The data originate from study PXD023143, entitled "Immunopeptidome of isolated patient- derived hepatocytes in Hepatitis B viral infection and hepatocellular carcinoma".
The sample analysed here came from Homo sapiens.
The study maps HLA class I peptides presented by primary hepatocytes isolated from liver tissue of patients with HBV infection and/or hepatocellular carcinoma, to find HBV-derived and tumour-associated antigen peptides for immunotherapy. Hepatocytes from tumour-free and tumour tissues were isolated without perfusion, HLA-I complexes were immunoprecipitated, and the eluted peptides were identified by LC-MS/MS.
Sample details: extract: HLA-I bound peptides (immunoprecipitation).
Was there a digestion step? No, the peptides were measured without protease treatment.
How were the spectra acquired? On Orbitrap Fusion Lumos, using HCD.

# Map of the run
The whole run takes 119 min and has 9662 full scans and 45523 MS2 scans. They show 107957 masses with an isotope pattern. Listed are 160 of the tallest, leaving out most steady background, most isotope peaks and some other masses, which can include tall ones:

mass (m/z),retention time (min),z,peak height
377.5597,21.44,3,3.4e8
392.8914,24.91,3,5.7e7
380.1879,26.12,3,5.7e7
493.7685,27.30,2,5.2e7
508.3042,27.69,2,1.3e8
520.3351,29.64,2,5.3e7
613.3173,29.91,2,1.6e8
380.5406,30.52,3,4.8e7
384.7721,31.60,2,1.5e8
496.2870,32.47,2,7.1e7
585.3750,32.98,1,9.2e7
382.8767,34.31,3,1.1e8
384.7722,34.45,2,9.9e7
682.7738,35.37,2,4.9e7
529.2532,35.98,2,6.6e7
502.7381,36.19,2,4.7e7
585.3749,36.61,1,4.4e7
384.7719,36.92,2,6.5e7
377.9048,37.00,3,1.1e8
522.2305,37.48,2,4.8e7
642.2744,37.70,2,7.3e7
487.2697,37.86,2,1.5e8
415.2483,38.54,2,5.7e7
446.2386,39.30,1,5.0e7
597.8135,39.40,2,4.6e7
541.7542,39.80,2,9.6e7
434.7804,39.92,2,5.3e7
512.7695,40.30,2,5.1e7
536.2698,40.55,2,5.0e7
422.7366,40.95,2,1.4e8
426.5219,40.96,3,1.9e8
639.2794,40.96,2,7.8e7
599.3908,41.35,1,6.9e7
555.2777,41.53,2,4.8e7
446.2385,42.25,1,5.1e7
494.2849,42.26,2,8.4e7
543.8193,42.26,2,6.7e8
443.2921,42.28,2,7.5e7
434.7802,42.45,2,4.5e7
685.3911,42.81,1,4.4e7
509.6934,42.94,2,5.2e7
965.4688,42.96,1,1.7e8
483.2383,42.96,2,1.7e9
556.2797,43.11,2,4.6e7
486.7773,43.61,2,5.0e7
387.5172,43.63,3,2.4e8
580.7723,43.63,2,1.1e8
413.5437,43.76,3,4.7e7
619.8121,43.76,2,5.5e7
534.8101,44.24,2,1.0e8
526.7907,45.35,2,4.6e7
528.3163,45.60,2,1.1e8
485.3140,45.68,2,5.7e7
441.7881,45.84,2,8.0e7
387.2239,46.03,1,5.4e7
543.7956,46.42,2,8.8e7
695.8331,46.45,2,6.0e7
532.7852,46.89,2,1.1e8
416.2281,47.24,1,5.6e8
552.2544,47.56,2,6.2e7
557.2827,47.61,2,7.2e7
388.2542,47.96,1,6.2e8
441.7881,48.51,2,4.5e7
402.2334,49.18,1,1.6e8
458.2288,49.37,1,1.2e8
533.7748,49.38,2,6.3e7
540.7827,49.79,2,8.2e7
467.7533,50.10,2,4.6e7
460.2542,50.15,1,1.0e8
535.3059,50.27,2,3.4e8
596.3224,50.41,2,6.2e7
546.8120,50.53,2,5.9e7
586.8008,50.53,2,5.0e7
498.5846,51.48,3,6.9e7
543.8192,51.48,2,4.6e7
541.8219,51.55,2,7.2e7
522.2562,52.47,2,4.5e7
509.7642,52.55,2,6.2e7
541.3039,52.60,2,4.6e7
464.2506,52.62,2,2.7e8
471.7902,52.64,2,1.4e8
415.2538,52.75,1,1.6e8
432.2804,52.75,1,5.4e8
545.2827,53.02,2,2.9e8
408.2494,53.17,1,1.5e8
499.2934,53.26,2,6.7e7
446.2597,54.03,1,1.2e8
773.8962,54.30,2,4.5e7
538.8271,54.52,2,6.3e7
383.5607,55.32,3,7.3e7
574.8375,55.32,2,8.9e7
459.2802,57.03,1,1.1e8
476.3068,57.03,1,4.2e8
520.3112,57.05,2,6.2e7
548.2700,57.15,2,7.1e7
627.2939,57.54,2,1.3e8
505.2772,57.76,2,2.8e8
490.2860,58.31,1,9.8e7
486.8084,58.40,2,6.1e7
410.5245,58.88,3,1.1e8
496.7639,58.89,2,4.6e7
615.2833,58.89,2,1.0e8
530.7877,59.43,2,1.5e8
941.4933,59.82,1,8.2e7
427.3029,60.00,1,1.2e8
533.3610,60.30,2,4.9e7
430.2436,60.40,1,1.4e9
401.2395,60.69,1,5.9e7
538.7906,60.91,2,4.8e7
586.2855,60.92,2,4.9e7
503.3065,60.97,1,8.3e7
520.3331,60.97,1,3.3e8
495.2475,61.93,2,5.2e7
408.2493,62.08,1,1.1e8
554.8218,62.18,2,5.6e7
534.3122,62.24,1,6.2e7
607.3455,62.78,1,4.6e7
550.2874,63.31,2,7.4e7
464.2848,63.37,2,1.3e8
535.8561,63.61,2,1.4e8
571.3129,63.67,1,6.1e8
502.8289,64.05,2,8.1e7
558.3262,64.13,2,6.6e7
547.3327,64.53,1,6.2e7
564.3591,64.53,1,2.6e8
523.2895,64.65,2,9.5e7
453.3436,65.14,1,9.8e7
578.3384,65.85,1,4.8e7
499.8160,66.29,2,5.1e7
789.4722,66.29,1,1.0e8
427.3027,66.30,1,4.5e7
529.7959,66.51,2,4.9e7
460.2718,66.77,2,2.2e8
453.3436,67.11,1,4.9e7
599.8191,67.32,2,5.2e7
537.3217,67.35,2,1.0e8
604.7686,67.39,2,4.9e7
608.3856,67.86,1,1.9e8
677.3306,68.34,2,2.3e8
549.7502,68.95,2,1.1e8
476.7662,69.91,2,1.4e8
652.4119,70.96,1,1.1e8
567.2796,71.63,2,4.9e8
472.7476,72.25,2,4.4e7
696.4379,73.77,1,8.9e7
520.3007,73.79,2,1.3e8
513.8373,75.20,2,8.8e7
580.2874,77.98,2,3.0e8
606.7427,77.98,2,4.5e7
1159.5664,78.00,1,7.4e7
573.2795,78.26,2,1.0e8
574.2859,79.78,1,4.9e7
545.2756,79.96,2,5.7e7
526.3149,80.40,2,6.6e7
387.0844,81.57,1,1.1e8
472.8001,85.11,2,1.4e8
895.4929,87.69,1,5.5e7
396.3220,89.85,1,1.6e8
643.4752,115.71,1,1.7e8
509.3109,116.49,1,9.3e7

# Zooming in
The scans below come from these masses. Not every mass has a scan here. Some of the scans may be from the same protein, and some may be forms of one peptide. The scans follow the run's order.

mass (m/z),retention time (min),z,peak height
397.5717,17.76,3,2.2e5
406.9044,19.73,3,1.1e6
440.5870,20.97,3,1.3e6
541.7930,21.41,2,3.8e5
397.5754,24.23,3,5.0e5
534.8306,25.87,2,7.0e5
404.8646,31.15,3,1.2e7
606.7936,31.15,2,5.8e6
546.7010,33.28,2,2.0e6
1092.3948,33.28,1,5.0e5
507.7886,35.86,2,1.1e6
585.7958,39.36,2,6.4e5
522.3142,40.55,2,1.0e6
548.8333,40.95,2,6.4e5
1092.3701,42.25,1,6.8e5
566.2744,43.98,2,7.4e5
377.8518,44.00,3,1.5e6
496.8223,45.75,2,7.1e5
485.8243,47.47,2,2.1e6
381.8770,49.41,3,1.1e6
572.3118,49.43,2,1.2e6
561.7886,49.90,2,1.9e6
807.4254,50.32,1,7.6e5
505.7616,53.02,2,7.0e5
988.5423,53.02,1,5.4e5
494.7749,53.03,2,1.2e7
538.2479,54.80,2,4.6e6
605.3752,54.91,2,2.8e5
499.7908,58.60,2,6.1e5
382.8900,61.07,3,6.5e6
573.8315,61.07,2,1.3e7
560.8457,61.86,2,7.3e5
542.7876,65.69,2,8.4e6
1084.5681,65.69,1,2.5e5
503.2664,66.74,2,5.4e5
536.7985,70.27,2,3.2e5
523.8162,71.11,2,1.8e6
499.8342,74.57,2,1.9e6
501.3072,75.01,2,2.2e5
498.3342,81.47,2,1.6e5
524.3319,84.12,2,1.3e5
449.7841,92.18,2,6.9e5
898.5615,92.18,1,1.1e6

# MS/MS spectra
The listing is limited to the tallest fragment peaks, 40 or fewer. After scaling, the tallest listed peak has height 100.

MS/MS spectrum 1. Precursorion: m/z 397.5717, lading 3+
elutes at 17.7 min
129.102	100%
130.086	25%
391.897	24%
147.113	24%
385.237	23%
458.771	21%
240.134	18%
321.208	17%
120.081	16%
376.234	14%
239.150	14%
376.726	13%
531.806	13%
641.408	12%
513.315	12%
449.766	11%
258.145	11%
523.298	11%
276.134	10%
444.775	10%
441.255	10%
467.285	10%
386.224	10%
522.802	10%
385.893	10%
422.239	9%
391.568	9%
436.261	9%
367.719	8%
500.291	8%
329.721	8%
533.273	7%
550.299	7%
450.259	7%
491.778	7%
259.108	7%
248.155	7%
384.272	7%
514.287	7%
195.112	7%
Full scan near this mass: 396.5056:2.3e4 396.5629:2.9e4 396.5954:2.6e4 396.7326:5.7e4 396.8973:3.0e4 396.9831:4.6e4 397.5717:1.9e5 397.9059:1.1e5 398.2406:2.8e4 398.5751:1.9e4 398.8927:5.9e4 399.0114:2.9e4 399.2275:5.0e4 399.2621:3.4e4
Peaks accounted for: {"120.08": "b2-NH3++", "129.10": "y1-H2O", "130.09": "y1-NH3", "147.11": "y1", "239.15": "b2-NH3", "248.16": "b4-H2O++", "258.15": "y2-NH3", "276.13": "int. QF", "321.21": "b5++", "376.23": "b6-H2O++", "376.73": "b6-NH3++", "384.27": "b3", "385.24": "b6++", "391.57": "precursor-H2O+++", "391.90": "precursor-NH3+++", "422.24": "y3", "449.77": "b7-H2O++", "450.26": "b7-NH3++", "458.77": "b7++", "513.32": "b4", "514.29": "b8-NH3++", "522.80": "b8++", "523.30": "b8++ 13C", "533.27": "y4-NH3", "550.30": "y4", "641.41": "b5"}
Candidates, best first:
#1 VRKEKQFQK (99%)
Source protein: Staphylococcal nuclease domain-containing protein 1 (SND1, Q7KZF4)

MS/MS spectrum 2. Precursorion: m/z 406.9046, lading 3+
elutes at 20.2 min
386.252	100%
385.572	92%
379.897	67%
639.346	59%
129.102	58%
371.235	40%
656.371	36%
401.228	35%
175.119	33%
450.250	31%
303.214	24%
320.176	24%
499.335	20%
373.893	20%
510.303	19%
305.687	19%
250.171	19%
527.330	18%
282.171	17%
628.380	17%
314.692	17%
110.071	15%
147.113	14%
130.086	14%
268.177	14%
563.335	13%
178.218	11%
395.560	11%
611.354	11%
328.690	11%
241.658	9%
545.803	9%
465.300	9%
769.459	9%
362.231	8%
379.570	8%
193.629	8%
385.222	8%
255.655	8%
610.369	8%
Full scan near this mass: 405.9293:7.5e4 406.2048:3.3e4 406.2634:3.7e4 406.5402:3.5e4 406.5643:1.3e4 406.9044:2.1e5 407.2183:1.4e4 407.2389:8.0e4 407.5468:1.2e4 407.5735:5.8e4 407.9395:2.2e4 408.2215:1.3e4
Peaks accounted for: {"175.12": "y1", "250.17": "y4-CH4SO++", "255.66": "b4-NH3++", "268.18": "b2-NH3", "282.17": "y4++", "303.21": "y2", "320.18": "b5-NH3++", "328.69": "b5++", "385.57": "precursor-CH4SO+++", "386.25": "y3-CH4SO", "401.23": "precursor-NH3+++", "450.25": "y3", "499.34": "a4", "510.30": "b4-NH3", "527.33": "b4", "545.80": "y8++", "563.34": "y4", "628.38": "a5", "639.35": "b5-NH3", "656.37": "b5", "769.46": "b6"}
Candidates, best first:
#1 KRLEEIM(ox)KR (60%)
#2 KRIEEIM(ox)KR (35%)
Leucine and isoleucine cannot be told apart here.
Source protein: MAP7 domain-containing protein 1 (MAP7D1, Q3KQU3) (or a close relative)

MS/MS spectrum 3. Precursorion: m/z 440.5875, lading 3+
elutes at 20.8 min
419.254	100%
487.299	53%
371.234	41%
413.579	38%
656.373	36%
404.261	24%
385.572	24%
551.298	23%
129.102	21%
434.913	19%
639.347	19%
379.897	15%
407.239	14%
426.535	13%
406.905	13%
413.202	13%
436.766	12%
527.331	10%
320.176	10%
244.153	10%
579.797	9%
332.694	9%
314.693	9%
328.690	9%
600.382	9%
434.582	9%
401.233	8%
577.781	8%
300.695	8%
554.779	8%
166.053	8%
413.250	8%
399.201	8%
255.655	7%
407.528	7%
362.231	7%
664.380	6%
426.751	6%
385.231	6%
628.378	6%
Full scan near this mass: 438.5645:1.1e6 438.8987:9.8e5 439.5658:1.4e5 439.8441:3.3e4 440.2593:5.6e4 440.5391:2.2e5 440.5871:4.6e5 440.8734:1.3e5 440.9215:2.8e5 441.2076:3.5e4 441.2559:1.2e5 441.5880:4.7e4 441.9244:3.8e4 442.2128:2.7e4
Peaks accounted for: {"255.66": "b4-NH3++", "300.70": "y5-CH4SO++", "320.18": "b5-NH3++", "328.69": "b5++", "332.69": "y5++", "385.23": "b6++", "404.26": "y3", "419.25": "precursor-CH4SO+++", "434.58": "precursor-H2O+++", "434.91": "precursor-NH3+++", "487.30": "y4-CH4SO", "527.33": "b4", "551.30": "y4", "600.38": "y5-CH4SO", "628.38": "a5", "639.35": "b5-NH3", "656.37": "b5", "664.38": "y5"}
Candidates, best first:
#1 KRLEEIM(ox)KRT (55%)
#2 KRIEEIM(ox)KRT (30%)
Leucine and isoleucine cannot be told apart here.
Source protein: MAP7 domain-containing protein 1 (MAP7D1, Q3KQU3) (or a close relative)

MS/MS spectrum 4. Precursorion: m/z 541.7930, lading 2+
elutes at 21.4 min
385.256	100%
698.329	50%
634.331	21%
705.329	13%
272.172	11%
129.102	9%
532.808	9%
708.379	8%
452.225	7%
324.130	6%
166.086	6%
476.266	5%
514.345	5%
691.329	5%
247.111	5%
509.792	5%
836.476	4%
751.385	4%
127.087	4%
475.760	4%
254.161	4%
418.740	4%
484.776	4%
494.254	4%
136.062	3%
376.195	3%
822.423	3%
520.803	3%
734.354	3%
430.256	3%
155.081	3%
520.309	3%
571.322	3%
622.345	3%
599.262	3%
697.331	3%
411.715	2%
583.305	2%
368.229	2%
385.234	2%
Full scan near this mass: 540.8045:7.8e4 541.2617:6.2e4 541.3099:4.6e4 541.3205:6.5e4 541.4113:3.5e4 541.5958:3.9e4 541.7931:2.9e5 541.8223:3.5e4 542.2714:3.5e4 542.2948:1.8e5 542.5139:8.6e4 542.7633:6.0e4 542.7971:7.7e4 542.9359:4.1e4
Peaks accounted for: {"247.11": "b2", "254.16": "int. PR", "324.13": "int. HAD", "368.23": "y3-NH3", "385.26": "y3", "418.74": "y7++", "452.23": "int. KHAD", "494.25": "b4-H2O", "509.79": "precursor-CH4SO++", "571.32": "y5", "583.31": "b5", "634.33": "b6-CH4SO", "698.33": "b6", "708.38": "y6", "836.48": "y7"}
Candidates, best first:
#1 VM(ox)KHADPRI (99%)
Source protein: Very long chain fatty acid elongase 1 (ELOVL1, Q9BW60)

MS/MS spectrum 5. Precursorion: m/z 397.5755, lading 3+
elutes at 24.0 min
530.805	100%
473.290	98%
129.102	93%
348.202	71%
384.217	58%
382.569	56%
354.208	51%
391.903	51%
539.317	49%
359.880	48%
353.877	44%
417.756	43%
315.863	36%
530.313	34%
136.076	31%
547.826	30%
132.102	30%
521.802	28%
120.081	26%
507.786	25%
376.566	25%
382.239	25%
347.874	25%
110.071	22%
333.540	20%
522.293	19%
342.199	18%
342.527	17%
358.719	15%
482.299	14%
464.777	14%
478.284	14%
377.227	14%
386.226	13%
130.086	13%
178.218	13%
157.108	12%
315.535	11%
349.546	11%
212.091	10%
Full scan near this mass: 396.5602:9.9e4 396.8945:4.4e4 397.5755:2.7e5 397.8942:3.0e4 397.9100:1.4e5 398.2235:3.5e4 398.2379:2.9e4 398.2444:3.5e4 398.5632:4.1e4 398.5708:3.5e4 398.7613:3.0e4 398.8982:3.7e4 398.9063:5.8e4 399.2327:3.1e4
Peaks accounted for: {"120.08": "imm. F", "132.10": "y1", "157.11": "b2++", "358.72": "b5++", "391.90": "precursor-NH3+++", "464.78": "b7-NH3++", "473.29": "b7++", "521.80": "b8-NH3++", "530.31": "b8++"}
Candidates, best first:
#1 RRFQKTKNL (98%)
Source protein: Putative lipid scramblase CLPTM1 (CLPTM1, O96005)

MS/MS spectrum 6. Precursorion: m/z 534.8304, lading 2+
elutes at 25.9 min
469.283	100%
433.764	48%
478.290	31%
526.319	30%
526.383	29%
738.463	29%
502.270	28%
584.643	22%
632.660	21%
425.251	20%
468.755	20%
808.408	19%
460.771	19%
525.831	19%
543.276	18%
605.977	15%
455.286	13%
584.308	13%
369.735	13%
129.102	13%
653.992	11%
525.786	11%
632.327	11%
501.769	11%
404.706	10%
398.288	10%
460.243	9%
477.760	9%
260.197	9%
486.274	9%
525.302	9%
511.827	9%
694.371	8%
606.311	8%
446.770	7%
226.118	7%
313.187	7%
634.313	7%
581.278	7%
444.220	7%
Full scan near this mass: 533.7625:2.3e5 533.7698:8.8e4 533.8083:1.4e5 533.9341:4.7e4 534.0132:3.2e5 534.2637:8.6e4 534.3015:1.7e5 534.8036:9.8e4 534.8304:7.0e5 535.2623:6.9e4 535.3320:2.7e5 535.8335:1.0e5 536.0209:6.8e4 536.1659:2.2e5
Peaks accounted for: {"313.19": "y3-H2O", "369.74": "b6++", "398.29": "b3", "425.25": "b7-NH3++", "433.76": "b7++", "460.77": "b8-NH3++", "469.28": "b8++", "526.32": "precursor-NH3++", "526.38": "b4", "543.28": "y5", "738.46": "b6"}
Candidates, best first:
#1 RLKKPDQAI (99%)
Source protein: Acylamino-acid-releasing enzyme (APEH, P13798)

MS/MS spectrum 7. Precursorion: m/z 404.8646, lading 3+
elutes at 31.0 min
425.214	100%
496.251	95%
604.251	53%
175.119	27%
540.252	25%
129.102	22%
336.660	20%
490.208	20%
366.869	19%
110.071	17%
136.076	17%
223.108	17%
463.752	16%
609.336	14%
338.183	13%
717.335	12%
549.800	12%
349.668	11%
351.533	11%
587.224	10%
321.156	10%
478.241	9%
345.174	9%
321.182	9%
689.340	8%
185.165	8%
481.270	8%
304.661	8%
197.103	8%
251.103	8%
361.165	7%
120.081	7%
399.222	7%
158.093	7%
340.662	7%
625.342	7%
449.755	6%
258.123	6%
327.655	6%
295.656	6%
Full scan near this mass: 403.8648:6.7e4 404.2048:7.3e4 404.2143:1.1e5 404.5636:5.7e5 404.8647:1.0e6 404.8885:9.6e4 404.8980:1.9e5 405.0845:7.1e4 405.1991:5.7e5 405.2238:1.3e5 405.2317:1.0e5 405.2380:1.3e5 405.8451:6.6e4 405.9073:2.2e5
Peaks accounted for: {"136.08": "imm. Y", "158.09": "y1-NH3", "175.12": "y1", "197.10": "b2-NH3", "223.11": "int. SY-CO", "251.10": "int. SY", "321.16": "y2-NH3", "338.18": "y2", "361.17": "b3", "425.21": "y3", "478.24": "y4-H2O", "490.21": "b4", "496.25": "y4", "540.25": "b5-CH4SO", "587.22": "b5-NH3", "604.25": "b5", "609.34": "y5", "689.34": "a6", "717.34": "b6"}
Candidates, best first:
#1 GRM(ox)ENLASYR (99%)
Source protein: Protein phosphatase 1 regulatory subunit 3C (PPP1R3C, Q9UQK1)

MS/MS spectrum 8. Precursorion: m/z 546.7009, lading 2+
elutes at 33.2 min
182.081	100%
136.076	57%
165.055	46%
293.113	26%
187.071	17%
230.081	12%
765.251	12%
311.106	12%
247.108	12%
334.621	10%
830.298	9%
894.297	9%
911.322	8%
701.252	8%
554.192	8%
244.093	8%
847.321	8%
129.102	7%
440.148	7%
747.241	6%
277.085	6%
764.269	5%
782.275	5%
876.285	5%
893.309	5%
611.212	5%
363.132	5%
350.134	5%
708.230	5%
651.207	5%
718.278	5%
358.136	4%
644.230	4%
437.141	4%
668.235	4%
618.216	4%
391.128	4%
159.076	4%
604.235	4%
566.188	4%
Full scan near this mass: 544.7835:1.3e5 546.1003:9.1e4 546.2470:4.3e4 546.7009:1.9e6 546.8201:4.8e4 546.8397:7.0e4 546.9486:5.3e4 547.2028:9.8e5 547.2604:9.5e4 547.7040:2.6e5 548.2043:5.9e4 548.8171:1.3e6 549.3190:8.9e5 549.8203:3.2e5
Peaks accounted for: {"136.08": "imm. Y", "159.08": "int. GE-CO", "182.08": "y1", "187.07": "int. GE", "244.09": "int. EN", "247.11": "b2-CH4SO", "277.09": "int. M(ox)E", "293.11": "y2-H2O", "311.11": "b2", "350.13": "y3-H2O", "358.14": "int. ENGG", "391.13": "int. M(ox)EN", "440.15": "b3", "554.19": "b4", "604.24": "b6-CH4SO", "611.21": "b5", "651.21": "b6-NH3", "668.24": "b6", "708.23": "b7-NH3", "718.28": "b8-CH4SO", "764.27": "b8-H2O", "765.25": "b8-NH3", "782.28": "b8", "847.32": "b9-CH4SO", "893.31": "b9-H2O", "894.30": "b9-NH3", "911.32": "b9"}
Candidates, best first:
#1 YM(ox)ENGGGGEY (99%)
Source protein: Complement C1s subcomponent (C1S, P09871)

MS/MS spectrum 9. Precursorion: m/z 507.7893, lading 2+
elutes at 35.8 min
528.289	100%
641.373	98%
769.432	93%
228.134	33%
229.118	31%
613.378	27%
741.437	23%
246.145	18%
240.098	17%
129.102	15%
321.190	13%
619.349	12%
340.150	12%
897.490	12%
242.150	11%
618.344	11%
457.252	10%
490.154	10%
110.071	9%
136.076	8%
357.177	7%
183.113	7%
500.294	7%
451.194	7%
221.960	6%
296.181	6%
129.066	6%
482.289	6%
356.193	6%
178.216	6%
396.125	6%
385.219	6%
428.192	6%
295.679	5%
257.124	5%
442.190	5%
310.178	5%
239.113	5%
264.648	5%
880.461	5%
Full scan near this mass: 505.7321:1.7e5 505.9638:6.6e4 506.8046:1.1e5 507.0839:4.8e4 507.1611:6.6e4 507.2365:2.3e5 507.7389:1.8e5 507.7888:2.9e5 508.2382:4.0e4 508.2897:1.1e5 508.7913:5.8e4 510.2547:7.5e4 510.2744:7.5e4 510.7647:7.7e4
Peaks accounted for: {"228.13": "y2-H2O", "229.12": "y2-NH3", "242.15": "int. LQ", "246.15": "y2", "257.12": "int. QQ", "264.65": "b5++", "321.19": "b6++", "356.19": "y3-H2O", "357.18": "y3-NH3", "385.22": "b7++", "457.25": "b4", "500.29": "a5", "528.29": "b5", "613.38": "a6", "641.37": "b6", "741.44": "a7", "769.43": "b7", "880.46": "b8-NH3", "897.49": "b8"}
Candidates, best first:
#1 RQTAALQQV (99%)
Source protein: Mediator of RNA polymerase II transcription subunit 16 (MED16, Q9Y2X0)

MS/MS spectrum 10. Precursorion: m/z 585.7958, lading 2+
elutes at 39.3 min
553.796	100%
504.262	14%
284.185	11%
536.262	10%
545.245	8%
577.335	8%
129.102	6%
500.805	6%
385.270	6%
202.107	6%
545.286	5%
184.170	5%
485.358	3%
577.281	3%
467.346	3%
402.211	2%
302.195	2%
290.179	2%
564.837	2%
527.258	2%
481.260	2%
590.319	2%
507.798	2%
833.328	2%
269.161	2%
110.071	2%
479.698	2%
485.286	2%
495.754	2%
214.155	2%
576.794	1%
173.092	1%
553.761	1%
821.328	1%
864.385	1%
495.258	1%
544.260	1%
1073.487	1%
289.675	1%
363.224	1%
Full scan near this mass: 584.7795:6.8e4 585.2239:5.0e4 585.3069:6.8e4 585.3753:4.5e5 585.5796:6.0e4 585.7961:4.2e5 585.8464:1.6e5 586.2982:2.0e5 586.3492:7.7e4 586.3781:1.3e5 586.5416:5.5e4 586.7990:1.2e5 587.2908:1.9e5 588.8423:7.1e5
Peaks accounted for: no ion series assigned
Candidates, best first: none found

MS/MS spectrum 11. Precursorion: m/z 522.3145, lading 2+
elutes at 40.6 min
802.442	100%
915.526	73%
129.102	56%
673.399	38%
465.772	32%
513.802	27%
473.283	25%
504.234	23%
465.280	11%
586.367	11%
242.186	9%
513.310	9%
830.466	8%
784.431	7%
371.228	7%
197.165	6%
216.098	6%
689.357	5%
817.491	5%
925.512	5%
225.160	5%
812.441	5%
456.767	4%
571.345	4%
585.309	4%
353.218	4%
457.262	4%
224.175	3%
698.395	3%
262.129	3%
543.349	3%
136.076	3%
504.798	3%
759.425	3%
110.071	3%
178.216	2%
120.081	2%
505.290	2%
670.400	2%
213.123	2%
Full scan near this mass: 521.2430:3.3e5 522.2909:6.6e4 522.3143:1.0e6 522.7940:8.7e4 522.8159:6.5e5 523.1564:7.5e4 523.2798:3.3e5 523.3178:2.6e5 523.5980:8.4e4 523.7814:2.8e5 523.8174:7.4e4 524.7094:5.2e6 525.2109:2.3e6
Peaks accounted for: {"224.18": "b2-H2O", "225.16": "b2-NH3", "242.19": "b2", "353.22": "b3-H2O", "371.23": "b3", "456.77": "b8++", "473.28": "y4", "513.31": "precursor-H2O++", "513.80": "precursor-NH3++", "543.35": "a5", "571.35": "b5", "586.37": "y5", "673.40": "y6", "784.43": "y7-H2O", "802.44": "y7", "915.53": "y8"}
Candidates, best first:
#1 KLESIGQRI (99%)
Source protein: Phosphatidylinositol 3,4,5-trisphosphate-dependent Rac exchanger 1 protein (PREX1, Q8TCU6)

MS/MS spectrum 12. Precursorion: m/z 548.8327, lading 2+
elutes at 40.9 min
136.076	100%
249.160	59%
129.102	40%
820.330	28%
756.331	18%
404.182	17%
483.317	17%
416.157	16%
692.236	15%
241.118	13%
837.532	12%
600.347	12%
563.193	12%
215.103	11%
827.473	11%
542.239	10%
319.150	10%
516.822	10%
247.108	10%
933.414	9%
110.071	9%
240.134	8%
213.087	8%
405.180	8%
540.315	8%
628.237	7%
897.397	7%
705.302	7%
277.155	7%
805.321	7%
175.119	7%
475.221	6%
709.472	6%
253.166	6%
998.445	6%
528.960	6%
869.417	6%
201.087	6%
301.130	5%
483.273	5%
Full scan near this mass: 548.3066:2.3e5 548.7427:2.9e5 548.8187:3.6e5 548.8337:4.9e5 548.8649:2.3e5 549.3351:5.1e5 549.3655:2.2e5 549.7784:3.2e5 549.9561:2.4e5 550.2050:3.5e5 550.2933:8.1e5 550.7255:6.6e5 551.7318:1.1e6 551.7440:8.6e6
Peaks accounted for: {"175.12": "y1", "249.16": "b4++", "253.17": "b2-NH3", "540.32": "precursor-NH3++", "600.35": "y5", "827.47": "y7"}
Candidates, best first:
#1 LRNLPTINR (90%)
Source protein: Galectin-9 (LGALS9, O00182)

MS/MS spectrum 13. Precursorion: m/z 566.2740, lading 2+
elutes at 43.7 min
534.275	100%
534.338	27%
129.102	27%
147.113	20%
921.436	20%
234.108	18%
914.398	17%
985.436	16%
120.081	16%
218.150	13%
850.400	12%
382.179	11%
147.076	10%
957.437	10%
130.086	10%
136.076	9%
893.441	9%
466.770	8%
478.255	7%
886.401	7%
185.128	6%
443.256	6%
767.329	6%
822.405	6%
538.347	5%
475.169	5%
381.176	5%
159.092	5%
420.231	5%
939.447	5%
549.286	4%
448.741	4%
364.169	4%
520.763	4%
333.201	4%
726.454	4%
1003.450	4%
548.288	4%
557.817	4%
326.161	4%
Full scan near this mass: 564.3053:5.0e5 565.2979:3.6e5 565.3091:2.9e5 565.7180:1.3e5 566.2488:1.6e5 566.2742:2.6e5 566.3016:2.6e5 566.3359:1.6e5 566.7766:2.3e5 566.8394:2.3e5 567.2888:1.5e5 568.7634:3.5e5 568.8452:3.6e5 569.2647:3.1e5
Peaks accounted for: {"120.08": "imm. F", "129.10": "y1-H2O", "130.09": "y1-NH3", "136.08": "imm. Y", "147.11": "y1", "159.09": "imm. W", "218.15": "y2", "326.16": "b2-NH3", "478.26": "a3", "534.28": "precursor-CH4SO++", "767.33": "b6", "850.40": "b7-CH4SO", "886.40": "a7", "914.40": "b7", "921.44": "b8-CH4SO", "957.44": "a8", "985.44": "b8"}
Candidates, best first:
#1 WRYM(ox)GGFAK (90%)
Source protein: NADH dehydrogenase [ubiquinone] 1 beta subcomplex subunit 3 (NDUFB3, O43676)

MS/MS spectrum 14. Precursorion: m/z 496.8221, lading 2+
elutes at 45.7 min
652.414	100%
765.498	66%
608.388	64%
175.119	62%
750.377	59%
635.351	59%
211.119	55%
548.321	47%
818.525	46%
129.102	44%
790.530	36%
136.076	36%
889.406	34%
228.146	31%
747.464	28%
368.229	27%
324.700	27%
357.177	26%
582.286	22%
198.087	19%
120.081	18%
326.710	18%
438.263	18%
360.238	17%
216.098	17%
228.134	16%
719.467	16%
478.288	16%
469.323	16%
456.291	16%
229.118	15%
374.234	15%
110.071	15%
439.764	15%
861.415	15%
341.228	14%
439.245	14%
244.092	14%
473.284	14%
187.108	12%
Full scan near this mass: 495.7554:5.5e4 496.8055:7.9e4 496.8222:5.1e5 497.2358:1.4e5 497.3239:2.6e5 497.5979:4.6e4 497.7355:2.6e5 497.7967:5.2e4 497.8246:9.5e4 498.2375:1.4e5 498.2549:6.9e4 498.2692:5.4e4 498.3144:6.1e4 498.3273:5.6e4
Peaks accounted for: {"175.12": "y1", "211.12": "b2-NH3", "228.15": "b2", "326.71": "y6++", "341.23": "b3", "368.23": "y3-NH3", "456.29": "y4", "608.39": "b6", "652.41": "y6", "765.50": "y7", "790.53": "a8", "818.53": "b8"}
Candidates, best first:
#1 ARLPVAPLR (99%)
Source protein: Complement C1s subcomponent (C1S, P09871)

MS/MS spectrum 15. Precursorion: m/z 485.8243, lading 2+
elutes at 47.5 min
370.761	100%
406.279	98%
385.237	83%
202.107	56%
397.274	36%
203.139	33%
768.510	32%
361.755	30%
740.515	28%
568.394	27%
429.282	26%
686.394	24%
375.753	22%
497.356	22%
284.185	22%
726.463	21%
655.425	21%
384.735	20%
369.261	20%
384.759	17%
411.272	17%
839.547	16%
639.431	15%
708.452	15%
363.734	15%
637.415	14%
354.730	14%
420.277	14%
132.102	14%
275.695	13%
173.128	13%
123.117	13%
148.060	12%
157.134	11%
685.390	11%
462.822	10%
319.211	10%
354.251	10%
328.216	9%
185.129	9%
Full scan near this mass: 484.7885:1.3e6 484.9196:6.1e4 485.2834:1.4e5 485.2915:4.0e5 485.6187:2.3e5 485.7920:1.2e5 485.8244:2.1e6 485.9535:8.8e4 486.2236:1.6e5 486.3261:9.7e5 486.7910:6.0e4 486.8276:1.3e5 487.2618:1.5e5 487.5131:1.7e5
Peaks accounted for: {"132.10": "y1", "185.13": "y2-H2O", "203.14": "y2", "275.70": "b5-H2O++", "319.21": "b6-H2O++", "328.22": "b6++", "369.26": "b3", "375.75": "b7-H2O++", "384.76": "b7++", "411.27": "b8-H2O++", "420.28": "b8++", "497.36": "b4", "568.39": "b5", "637.42": "b6-H2O", "655.43": "b6", "740.52": "a7", "768.51": "b7", "839.55": "b8"}
Candidates, best first:
#1 RVIKASIAI (99%)
Source protein: Zinc finger CCHC-type and RNA-binding motif-containing protein 1 (ZCRB1, Q8TBF4)

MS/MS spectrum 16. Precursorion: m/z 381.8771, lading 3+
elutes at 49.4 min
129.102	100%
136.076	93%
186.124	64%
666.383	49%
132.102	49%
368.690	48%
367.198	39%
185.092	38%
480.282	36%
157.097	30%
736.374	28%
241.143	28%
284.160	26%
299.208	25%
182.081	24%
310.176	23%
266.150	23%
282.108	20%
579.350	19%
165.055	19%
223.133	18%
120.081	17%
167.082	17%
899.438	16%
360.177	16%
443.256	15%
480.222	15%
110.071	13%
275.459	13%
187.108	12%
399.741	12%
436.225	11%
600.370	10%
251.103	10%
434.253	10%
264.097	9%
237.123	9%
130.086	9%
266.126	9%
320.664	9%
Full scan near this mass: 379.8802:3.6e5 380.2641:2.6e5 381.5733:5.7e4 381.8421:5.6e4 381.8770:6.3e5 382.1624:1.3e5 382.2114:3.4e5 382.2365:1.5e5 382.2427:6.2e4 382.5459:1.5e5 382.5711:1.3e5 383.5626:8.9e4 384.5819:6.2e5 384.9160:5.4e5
Peaks accounted for: {"110.07": "imm. H", "120.08": "b2-H2O++", "132.10": "y1", "136.08": "imm. Y", "360.18": "b6-NH3++", "368.69": "b6++", "480.22": "int. HQVD", "736.37": "b6", "899.44": "b7"}
Candidates, best first:
#1 KQHQVDYIL (90%)
Source protein: SEC14-like protein 1 (SEC14L1, Q92503)

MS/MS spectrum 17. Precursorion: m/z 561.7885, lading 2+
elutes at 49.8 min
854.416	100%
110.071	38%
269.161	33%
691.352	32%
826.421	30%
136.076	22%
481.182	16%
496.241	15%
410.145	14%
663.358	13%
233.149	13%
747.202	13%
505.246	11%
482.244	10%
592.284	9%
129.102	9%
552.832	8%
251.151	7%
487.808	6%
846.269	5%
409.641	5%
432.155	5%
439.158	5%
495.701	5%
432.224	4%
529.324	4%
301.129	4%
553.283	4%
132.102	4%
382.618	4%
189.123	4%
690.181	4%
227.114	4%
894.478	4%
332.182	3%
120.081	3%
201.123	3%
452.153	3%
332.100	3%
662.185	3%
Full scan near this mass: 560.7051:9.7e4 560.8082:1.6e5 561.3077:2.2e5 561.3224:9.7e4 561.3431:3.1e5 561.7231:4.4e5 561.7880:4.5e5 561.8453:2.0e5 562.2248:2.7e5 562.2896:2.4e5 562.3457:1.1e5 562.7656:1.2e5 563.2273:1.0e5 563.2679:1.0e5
Peaks accounted for: {"110.07": "imm. H", "120.08": "imm. F", "132.10": "y1", "136.08": "imm. Y", "227.11": "b2-NH3", "251.15": "y2-H2O", "269.16": "y2", "301.13": "int. YH", "432.22": "y3", "496.24": "b8++", "592.28": "b5", "663.36": "a6", "691.35": "b6", "826.42": "a7", "854.42": "b7"}
Candidates, best first:
#1 SRFSNVYHL (99%)
Source protein: PITH domain-containing protein 1 (PITHD1, Q9GZP4)

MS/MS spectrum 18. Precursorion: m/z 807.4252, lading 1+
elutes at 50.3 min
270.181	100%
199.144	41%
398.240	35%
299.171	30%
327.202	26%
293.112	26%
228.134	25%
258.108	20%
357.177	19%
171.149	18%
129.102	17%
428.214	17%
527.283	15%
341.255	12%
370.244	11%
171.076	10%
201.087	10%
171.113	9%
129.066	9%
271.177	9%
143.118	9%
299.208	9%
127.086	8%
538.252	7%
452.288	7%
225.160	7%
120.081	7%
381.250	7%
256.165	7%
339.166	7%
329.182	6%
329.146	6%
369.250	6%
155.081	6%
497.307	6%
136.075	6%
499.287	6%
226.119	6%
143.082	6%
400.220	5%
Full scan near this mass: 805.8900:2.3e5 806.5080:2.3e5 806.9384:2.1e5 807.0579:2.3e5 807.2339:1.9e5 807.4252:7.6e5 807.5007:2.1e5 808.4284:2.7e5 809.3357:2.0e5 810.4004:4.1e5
Peaks accounted for: {"136.08": "imm. Y", "171.15": "a2", "199.14": "b2", "228.13": "int. AVG", "258.11": "int. GAE", "270.18": "b3", "293.11": "y2-H2O", "299.17": "int. AVGA", "327.20": "int. VAVG", "341.26": "a4", "357.18": "int. VGAE", "369.25": "b4", "497.31": "b6", "538.25": "y5"}
Candidates, best first:
#1 VVAVGAEY (98%)
Source protein: NADH dehydrogenase [ubiquinone] 1 beta subcomplex subunit 3 (NDUFB3, O43676)

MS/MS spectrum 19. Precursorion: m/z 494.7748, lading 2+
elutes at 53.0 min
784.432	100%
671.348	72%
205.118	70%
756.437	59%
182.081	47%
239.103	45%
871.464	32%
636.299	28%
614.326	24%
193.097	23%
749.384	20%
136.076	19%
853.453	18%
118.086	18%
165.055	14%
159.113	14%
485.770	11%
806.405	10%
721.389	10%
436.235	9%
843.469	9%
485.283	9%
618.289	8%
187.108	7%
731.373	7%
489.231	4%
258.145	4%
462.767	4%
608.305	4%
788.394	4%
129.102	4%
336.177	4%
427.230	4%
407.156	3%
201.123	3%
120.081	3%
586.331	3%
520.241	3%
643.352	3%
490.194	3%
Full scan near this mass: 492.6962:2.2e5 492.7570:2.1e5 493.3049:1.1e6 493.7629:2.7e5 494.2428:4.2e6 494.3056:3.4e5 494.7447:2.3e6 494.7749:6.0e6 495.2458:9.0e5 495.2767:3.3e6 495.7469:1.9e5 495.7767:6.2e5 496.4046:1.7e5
Peaks accounted for: {"118.09": "y1", "187.11": "y2-H2O", "201.12": "int. SL", "205.12": "y2", "258.15": "int. GLS", "336.18": "b6++", "427.23": "b8-H2O++", "436.24": "b8++", "485.28": "b4", "485.77": "precursor-H2O++", "586.33": "a5", "614.33": "b5", "643.35": "a6", "671.35": "b6", "756.44": "a7", "784.43": "b7", "843.47": "a8", "853.45": "b8-H2O", "871.46": "b8"}
Candidates, best first:
#1 RQSLEGLSV (99%)
Source protein: Putative lipid scramblase CLPTM1 (CLPTM1, O96005)

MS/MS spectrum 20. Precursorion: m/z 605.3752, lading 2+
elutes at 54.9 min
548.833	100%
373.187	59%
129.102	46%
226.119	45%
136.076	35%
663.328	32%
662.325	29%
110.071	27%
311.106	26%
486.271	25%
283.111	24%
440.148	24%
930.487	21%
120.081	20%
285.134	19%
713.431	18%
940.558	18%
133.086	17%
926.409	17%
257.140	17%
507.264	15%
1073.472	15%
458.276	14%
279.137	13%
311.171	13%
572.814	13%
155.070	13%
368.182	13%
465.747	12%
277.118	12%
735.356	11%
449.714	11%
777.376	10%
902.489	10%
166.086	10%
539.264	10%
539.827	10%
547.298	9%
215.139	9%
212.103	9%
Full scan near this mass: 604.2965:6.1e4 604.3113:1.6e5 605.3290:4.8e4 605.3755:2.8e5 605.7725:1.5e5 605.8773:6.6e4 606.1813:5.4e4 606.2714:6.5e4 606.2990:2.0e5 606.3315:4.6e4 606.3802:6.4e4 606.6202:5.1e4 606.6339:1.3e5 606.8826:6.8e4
Peaks accounted for: {"539.83": "b9++", "548.83": "y9++", "713.43": "y6", "940.56": "y8"}
Candidates, best first:
#1 LRNLPTINRL (80%)
Source protein: Galectin-9 (LGALS9, O00182), if the peptide is right

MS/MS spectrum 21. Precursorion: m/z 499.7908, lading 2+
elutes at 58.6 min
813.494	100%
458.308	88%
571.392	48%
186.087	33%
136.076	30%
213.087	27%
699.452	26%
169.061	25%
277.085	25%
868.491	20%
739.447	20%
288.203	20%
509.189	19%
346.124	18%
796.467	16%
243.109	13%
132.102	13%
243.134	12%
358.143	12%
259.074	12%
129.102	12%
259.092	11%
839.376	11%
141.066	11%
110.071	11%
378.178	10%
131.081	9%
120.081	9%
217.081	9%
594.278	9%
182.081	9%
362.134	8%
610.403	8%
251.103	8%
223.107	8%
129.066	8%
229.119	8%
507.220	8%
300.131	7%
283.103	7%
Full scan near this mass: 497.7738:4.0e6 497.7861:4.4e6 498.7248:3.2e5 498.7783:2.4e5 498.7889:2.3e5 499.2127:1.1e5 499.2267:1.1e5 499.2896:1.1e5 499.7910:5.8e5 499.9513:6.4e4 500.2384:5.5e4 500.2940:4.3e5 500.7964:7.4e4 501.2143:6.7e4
Peaks accounted for: {"132.10": "y1", "169.06": "b2-NH3", "186.09": "b2", "243.11": "int. QN", "283.10": "b3-NH3", "288.20": "y2", "300.13": "b3", "458.31": "y4", "571.39": "y5", "699.45": "y6", "796.47": "y7-NH3", "813.49": "y7"}
Candidates, best first:
#1 GQNQLGIRI (99%)
Source protein: Glutamate receptor ionotropic, NMDA 3A (GRIN3A, Q8TCU5)

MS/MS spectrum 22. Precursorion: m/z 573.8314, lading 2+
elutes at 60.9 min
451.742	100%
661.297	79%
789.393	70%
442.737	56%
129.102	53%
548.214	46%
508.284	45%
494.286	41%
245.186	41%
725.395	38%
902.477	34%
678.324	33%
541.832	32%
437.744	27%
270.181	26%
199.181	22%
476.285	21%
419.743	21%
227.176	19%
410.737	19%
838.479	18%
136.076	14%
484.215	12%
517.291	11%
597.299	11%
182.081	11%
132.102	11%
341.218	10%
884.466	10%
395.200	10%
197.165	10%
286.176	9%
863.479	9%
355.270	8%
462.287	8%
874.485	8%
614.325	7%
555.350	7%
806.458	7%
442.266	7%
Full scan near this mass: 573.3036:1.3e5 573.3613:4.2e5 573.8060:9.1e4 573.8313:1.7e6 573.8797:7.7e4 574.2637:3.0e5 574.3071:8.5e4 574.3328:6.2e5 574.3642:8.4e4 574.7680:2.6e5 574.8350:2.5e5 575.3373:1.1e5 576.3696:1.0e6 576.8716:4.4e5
Peaks accounted for: {"132.10": "y1", "227.18": "y2-H2O", "245.19": "y2", "355.27": "int. IKI", "395.20": "b6++", "442.74": "b7-H2O++", "451.74": "b7++", "484.22": "b4-CH4SO", "508.28": "b8++", "541.83": "precursor-CH4SO++", "548.21": "b4", "597.30": "b5-CH4SO", "661.30": "b5", "725.40": "b6-CH4SO", "789.39": "b6", "838.48": "b7-CH4SO", "874.49": "a7", "884.47": "b7-H2O", "902.48": "b7"}
Candidates, best first:
#1 RM(ox)EDIKILI (99%)
Source protein: Hypoxia-inducible factor 1-alpha (HIF1A, Q16665)

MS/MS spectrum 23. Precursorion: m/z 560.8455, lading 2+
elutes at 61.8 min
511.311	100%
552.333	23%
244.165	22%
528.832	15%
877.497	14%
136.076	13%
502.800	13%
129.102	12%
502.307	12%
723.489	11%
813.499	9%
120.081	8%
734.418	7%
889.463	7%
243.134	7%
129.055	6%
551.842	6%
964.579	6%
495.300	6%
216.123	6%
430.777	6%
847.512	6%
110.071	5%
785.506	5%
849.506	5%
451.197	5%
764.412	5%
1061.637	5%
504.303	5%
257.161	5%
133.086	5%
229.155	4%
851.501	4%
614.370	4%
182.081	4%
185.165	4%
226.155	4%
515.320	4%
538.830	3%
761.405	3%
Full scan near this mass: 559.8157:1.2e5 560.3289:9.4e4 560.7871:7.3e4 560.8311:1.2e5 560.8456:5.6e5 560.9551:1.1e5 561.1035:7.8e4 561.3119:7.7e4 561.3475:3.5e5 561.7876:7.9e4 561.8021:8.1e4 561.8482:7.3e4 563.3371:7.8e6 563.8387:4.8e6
Peaks accounted for: {"136.08": "imm. Y", "257.16": "y2-NH3", "502.31": "b8++", "551.84": "precursor-H2O++", "552.33": "precursor-NH3++", "734.42": "b6", "847.51": "b7", "851.50": "y7", "964.58": "y8"}
Candidates, best first:
#1 RLTISYLRV (95%)
Source protein: Hypoxia-inducible factor 1-alpha (HIF1A, Q16665)

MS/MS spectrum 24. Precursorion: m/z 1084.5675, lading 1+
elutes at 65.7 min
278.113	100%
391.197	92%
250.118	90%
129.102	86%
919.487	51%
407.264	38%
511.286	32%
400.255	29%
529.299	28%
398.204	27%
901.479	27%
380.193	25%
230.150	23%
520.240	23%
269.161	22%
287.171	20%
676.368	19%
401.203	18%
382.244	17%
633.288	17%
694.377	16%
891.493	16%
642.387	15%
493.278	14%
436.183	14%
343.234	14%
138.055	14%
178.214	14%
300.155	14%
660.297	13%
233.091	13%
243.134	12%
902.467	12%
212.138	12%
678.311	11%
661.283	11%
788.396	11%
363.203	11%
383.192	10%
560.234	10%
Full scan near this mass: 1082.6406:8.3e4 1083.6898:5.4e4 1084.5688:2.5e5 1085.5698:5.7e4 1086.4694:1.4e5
Peaks accounted for: {"212.14": "int. TK-H2O", "230.15": "int. TK", "243.13": "int. IE", "250.12": "a2", "269.16": "int. GTK-H2O", "278.11": "b2", "287.17": "int. GTK", "300.16": "int. IEG", "343.23": "int. TKL", "363.20": "a3", "391.20": "b3", "400.26": "int. GTKL", "401.20": "int. IEGT", "407.26": "y3", "520.24": "b4", "560.23": "b5-NH3", "660.30": "b6-H2O", "661.28": "b6-NH3", "676.37": "y6-H2O", "678.31": "b6", "694.38": "y6", "788.40": "b7-H2O", "891.49": "a8", "901.48": "b8-H2O", "902.47": "b8-NH3", "919.49": "b8"}
Candidates, best first:
#1 NYIEGTKLF (99%)
Source protein: Beta-Ala-His dipeptidase (CNDP1, Q96KN2)

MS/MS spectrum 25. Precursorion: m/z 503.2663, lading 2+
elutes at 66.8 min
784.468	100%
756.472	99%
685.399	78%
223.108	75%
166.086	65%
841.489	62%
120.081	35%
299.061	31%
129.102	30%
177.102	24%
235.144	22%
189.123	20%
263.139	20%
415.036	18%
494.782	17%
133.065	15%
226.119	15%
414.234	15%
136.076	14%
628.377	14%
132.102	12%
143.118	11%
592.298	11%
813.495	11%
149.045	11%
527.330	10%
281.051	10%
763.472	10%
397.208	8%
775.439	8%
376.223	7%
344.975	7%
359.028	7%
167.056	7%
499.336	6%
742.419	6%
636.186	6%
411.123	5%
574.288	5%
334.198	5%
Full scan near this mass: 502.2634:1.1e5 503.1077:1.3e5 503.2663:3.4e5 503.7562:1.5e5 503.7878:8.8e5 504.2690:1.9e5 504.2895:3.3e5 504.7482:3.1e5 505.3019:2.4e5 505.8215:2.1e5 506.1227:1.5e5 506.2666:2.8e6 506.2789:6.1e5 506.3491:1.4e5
Peaks accounted for: {"132.10": "y1", "136.08": "imm. Y", "189.12": "y2", "235.14": "a2", "263.14": "b2", "376.22": "b3", "397.21": "y4-NH3", "414.23": "y4", "574.29": "b5-H2O", "592.30": "b5"}
Candidates, best first:
#1 VYLTDPQGL (90%)
Source protein: L-fucose kinase (FCSK, Q8N0W3)

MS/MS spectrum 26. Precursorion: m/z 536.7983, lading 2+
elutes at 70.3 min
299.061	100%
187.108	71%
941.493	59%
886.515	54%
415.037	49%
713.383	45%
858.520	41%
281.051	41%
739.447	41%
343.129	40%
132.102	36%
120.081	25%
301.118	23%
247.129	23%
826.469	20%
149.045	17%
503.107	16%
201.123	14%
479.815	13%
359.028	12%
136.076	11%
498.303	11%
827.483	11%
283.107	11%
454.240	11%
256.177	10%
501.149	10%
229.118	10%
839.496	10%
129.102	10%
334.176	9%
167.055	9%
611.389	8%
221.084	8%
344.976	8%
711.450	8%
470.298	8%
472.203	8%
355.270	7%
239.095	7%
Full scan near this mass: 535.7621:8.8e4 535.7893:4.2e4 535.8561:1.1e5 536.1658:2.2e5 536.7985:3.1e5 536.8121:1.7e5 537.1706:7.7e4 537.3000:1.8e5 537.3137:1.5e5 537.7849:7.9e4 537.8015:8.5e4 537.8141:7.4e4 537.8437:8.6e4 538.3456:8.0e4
Peaks accounted for: {"132.10": "y1", "229.12": "y2-H2O", "247.13": "y2", "355.27": "b3", "470.30": "b4", "713.38": "b7", "826.47": "b8", "941.49": "b9"}
Candidates, best first:
#1 KLLDAGDLDI (99%)
Source protein: Hypoxia-inducible factor 1-alpha (HIF1A, Q16665)

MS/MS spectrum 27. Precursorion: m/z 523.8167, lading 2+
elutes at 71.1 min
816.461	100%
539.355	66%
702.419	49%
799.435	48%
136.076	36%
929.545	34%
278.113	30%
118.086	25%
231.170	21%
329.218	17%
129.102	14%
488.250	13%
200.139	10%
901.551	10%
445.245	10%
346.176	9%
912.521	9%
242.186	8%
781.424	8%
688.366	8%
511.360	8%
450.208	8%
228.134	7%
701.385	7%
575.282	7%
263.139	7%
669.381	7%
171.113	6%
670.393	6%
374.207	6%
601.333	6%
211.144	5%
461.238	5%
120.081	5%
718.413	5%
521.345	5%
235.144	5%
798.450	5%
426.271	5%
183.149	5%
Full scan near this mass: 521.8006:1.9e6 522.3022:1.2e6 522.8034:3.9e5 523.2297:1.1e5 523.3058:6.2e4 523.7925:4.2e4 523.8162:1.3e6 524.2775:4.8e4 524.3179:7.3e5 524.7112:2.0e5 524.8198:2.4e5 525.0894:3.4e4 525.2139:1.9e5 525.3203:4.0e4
Peaks accounted for: {"118.09": "y1", "136.08": "imm. Y", "183.15": "int. PI-CO", "200.14": "int. NL-CO", "211.14": "int. PI", "228.13": "int. NL", "231.17": "y2", "242.19": "b2", "278.11": "int. YN", "329.22": "b3", "374.21": "int. PIY", "426.27": "b4", "461.24": "int. SPIY", "488.25": "int. PIYN", "511.36": "a5", "521.35": "b5-H2O", "539.36": "b5", "601.33": "int. PIYNL", "701.39": "y6-NH3", "702.42": "b6", "718.41": "y6", "798.45": "b7-H2O", "799.44": "b7-NH3", "816.46": "b7", "901.55": "a8", "912.52": "b8-NH3", "929.55": "b8"}
Candidates, best first:
#1 KLSPIYNLV (99%)
Source protein: Complement component C9 (C9, P02748)

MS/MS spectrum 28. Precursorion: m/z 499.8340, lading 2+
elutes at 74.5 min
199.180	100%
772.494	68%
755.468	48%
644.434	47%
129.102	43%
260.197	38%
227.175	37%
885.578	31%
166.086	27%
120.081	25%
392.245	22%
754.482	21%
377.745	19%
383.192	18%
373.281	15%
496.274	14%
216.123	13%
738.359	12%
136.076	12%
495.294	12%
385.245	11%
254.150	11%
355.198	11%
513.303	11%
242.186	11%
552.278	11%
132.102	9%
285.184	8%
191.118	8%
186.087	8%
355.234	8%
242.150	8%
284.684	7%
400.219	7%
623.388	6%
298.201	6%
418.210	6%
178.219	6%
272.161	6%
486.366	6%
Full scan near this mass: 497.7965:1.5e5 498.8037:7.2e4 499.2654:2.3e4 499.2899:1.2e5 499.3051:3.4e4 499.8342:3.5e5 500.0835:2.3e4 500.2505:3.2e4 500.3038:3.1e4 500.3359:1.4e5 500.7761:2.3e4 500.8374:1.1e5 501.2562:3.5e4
Peaks accounted for: {"132.10": "y1", "186.09": "int. QG", "199.18": "a2", "227.18": "b2", "242.15": "int. LQ", "242.19": "y2-H2O", "254.15": "int. GTL-H2O", "260.20": "y2", "272.16": "int. GTL", "355.23": "b3", "373.28": "y3", "377.75": "y7-H2O++", "385.25": "int. GTLL", "400.22": "int. LQGT", "486.37": "y4", "495.29": "b5-H2O", "496.27": "b5-NH3", "513.30": "b5", "644.43": "y6", "754.48": "y7-H2O", "755.47": "y7-NH3", "772.49": "y7", "885.58": "y8"}
Candidates, best first:
#1 LLQGTLLKI (99%)
Source protein: Phosphatidylinositol 3,4,5-trisphosphate-dependent Rac exchanger 1 protein (PREX1, Q8TCU6)

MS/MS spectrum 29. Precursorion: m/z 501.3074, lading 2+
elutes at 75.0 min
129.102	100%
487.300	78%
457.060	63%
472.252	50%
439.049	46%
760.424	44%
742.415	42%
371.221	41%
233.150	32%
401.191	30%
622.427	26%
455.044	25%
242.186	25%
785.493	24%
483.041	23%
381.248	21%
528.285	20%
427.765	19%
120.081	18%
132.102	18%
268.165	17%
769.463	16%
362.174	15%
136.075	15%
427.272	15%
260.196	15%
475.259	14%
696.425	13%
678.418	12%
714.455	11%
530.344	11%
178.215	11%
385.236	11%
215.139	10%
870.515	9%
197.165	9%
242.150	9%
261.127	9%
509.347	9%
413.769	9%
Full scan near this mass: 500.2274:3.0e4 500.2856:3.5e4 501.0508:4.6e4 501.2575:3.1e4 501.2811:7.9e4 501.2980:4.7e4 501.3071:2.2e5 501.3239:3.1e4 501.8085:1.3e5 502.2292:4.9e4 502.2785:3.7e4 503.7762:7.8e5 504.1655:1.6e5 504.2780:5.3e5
Peaks accounted for: {"132.10": "y1", "215.14": "y2-H2O", "233.15": "y2", "242.19": "b2", "268.17": "int. LPG", "362.17": "y3-H2O", "381.25": "int. LPGL", "385.24": "b7++", "475.26": "y4-H2O", "509.35": "b5", "528.29": "int. PGLLM(ox)", "622.43": "b6", "696.43": "y7-CH4SO", "742.42": "y7-H2O", "760.42": "y7", "769.46": "b7", "870.52": "b8"}
Candidates, best first:
#1 KLPGLLM(ox)TI (99%)
Source protein: Coatomer subunit beta (COPB1, P53618)

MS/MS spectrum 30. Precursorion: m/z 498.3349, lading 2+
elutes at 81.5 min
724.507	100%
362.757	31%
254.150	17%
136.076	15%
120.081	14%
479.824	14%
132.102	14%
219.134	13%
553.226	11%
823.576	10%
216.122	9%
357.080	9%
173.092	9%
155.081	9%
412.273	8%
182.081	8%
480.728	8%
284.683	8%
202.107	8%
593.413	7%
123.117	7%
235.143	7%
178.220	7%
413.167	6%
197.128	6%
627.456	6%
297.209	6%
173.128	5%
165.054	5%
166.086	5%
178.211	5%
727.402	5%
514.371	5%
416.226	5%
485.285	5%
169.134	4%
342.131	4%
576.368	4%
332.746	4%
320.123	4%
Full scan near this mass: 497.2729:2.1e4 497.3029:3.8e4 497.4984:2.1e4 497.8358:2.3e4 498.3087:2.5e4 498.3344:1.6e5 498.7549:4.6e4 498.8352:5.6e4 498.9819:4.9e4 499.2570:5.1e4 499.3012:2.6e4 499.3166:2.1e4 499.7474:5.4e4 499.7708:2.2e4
Peaks accounted for: {"132.10": "y1", "155.08": "b2-H2O", "169.13": "int. VP-CO", "173.09": "b2", "197.13": "int. VP", "254.15": "b3-H2O", "362.76": "y6++", "514.37": "y4", "593.41": "int. PIRLI", "627.46": "y5", "724.51": "y6", "823.58": "y7"}
Candidates, best first:
#1 ATVPIRLII (99%)
Source protein: Centrosomal protein of 192 kDa (CEP192, Q8TEP8)

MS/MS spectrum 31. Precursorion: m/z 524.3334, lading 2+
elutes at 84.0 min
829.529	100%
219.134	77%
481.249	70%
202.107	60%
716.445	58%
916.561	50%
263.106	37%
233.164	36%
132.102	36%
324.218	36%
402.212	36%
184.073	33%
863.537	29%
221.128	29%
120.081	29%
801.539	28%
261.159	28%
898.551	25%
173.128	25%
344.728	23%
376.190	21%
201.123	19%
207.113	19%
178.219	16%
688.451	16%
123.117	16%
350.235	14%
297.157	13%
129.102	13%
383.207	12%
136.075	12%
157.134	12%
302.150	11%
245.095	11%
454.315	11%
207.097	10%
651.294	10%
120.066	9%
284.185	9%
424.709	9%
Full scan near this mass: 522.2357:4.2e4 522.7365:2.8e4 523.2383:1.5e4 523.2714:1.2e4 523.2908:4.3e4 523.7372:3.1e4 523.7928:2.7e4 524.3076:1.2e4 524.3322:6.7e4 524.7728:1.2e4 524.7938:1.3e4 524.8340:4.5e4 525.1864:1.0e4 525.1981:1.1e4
Peaks accounted for: {"132.10": "y1", "136.08": "imm. Y", "157.13": "a2", "201.12": "y2-H2O", "219.13": "y2", "454.32": "b4", "688.45": "a6", "716.45": "b6", "801.54": "a7", "829.53": "b7", "863.54": "y7", "898.55": "b8-H2O", "916.56": "b8"}
Candidates, best first:
#1 ALLRYVLSI (99%)
Source protein: SEC14-like protein 1 (SEC14L1, Q92503)

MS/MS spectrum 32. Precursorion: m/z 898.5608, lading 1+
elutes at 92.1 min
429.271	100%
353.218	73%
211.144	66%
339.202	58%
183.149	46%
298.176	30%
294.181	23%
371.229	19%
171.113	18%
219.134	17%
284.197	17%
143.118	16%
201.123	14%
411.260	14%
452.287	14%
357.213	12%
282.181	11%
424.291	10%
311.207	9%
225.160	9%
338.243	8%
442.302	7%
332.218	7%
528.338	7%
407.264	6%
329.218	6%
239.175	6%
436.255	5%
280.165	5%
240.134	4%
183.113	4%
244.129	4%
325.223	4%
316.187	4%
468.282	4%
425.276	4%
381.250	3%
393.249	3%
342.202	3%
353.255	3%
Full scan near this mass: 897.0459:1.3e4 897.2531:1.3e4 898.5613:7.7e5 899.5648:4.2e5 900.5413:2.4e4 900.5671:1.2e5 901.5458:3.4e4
Peaks accounted for: {"143.12": "a2", "171.11": "b2", "183.15": "int. PL-CO", "201.12": "y2-H2O", "211.14": "int. PL", "219.13": "y2", "280.17": "int. PLS-H2O", "284.20": "b3", "298.18": "int. PLS", "332.22": "y3", "353.22": "b4-H2O", "371.23": "b4", "411.26": "y4-H2O", "429.27": "y4", "452.29": "b5-H2O", "528.34": "y5"}
Candidates, best first:
#1 GIISVPLSI (99%)
Source protein: Dehydrogenase/reductase SDR family member 7 (DHRS7, Q9Y394)

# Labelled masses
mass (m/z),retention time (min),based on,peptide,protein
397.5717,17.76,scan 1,VRKEKQFQK,SND1
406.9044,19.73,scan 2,KRLEEIM(ox)KR (I or L uncertain),MAP7D1 (or a close relative)
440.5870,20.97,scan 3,KRLEEIM(ox)KRT (I or L uncertain),MAP7D1 (or a close relative)
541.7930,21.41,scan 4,VM(ox)KHADPRI,ELOVL1
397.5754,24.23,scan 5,RRFQKTKNL,CLPTM1
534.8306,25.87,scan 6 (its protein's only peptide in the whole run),RLKKPDQAI,APEH (rests on one peptide)
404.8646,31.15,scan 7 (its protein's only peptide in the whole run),GRM(ox)ENLASYR,PPP1R3C (rests on one peptide)
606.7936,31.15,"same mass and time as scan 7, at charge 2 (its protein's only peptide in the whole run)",GRM(ox)ENLASYR,PPP1R3C (rests on one peptide)
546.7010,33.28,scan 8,YM(ox)ENGGGGEY,C1S
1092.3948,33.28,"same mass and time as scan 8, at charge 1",YM(ox)ENGGGGEY,C1S
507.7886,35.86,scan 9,RQTAALQQV,MED16
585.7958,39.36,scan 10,unlabelled,-
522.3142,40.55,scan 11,KLESIGQRI,PREX1
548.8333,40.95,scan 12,LRNLPTINR,LGALS9
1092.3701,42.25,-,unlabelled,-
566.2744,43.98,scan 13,WRYM(ox)GGFAK,NDUFB3
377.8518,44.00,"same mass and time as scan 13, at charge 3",WRYM(ox)GGFAK,NDUFB3
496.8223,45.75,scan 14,ARLPVAPLR,C1S
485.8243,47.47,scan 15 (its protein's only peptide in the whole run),RVIKASIAI,ZCRB1 (rests on one peptide)
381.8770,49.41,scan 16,KQHQVDYIL,SEC14L1
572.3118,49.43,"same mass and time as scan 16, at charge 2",KQHQVDYIL,SEC14L1
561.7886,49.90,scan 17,SRFSNVYHL,PITHD1
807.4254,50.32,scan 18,VVAVGAEY,NDUFB3
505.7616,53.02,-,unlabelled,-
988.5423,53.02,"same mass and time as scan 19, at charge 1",RQSLEGLSV,CLPTM1
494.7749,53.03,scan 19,RQSLEGLSV,CLPTM1
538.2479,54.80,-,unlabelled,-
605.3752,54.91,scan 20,LRNLPTINRL (uncertain),"LGALS9, if the peptide is right"
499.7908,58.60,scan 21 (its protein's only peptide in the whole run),GQNQLGIRI,GRIN3A (rests on one peptide)
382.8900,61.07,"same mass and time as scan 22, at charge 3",RM(ox)EDIKILI,HIF1A
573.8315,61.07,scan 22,RM(ox)EDIKILI,HIF1A
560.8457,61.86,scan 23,RLTISYLRV,HIF1A
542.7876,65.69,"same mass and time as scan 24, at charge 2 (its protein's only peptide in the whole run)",NYIEGTKLF,CNDP1 (rests on one peptide)
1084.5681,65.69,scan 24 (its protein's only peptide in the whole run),NYIEGTKLF,CNDP1 (rests on one peptide)
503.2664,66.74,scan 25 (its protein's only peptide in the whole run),VYLTDPQGL,FCSK (rests on one peptide)
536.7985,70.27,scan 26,KLLDAGDLDI,HIF1A
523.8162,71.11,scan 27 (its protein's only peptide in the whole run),KLSPIYNLV,C9 (rests on one peptide)
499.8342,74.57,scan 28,LLQGTLLKI,PREX1
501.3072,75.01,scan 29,KLPGLLM(ox)TI,COPB1
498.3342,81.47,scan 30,ATVPIRLII,CEP192
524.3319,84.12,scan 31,ALLRYVLSI,SEC14L1
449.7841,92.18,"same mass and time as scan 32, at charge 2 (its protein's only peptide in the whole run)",GIISVPLSI,DHRS7 (rests on one peptide)
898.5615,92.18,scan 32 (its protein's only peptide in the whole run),GIISVPLSI,DHRS7 (rests on one peptide)

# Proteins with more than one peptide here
- Scans 2 and 3: 2 peptides of MAP7 domain-containing protein 1 (MAP7D1, Q3KQU3). These scans cover residues 710-719 of its 841 residues. Each could also come from a close relative.
- Scans 5 and 19: 2 peptides of Putative lipid scramblase CLPTM1 (CLPTM1, O96005). These scans cover residues 203-211 and 385-393 of its 669 residues.
- Scans 8 and 14: 2 peptides of Complement C1s subcomponent (C1S, P09871). These scans cover residues 392-401 and 585-593 of its 688 residues.
- Scans 11 and 28: 2 peptides of Phosphatidylinositol 3,4,5-trisphosphate-dependent Rac exchanger 1 protein (PREX1, Q8TCU6). These scans cover residues 273-281 and 926-934 of its 1659 residues.
- Scans 13 and 18: 2 peptides of NADH dehydrogenase [ubiquinone] 1 beta subcomplex subunit 3 (NDUFB3, O43676). These scans cover residues 51-59 and 79-86 of its 98 residues.
- Scans 16 and 31: 2 peptides of SEC14-like protein 1 (SEC14L1, Q92503). These scans cover residues 306-314 and 362-370 of its 715 residues.
- Scans 22, 23 and 26: 3 peptides of Hypoxia-inducible factor 1-alpha (HIF1A, Q16665). These scans cover residues 61-69, 71-80 and 631-639 of its 826 residues.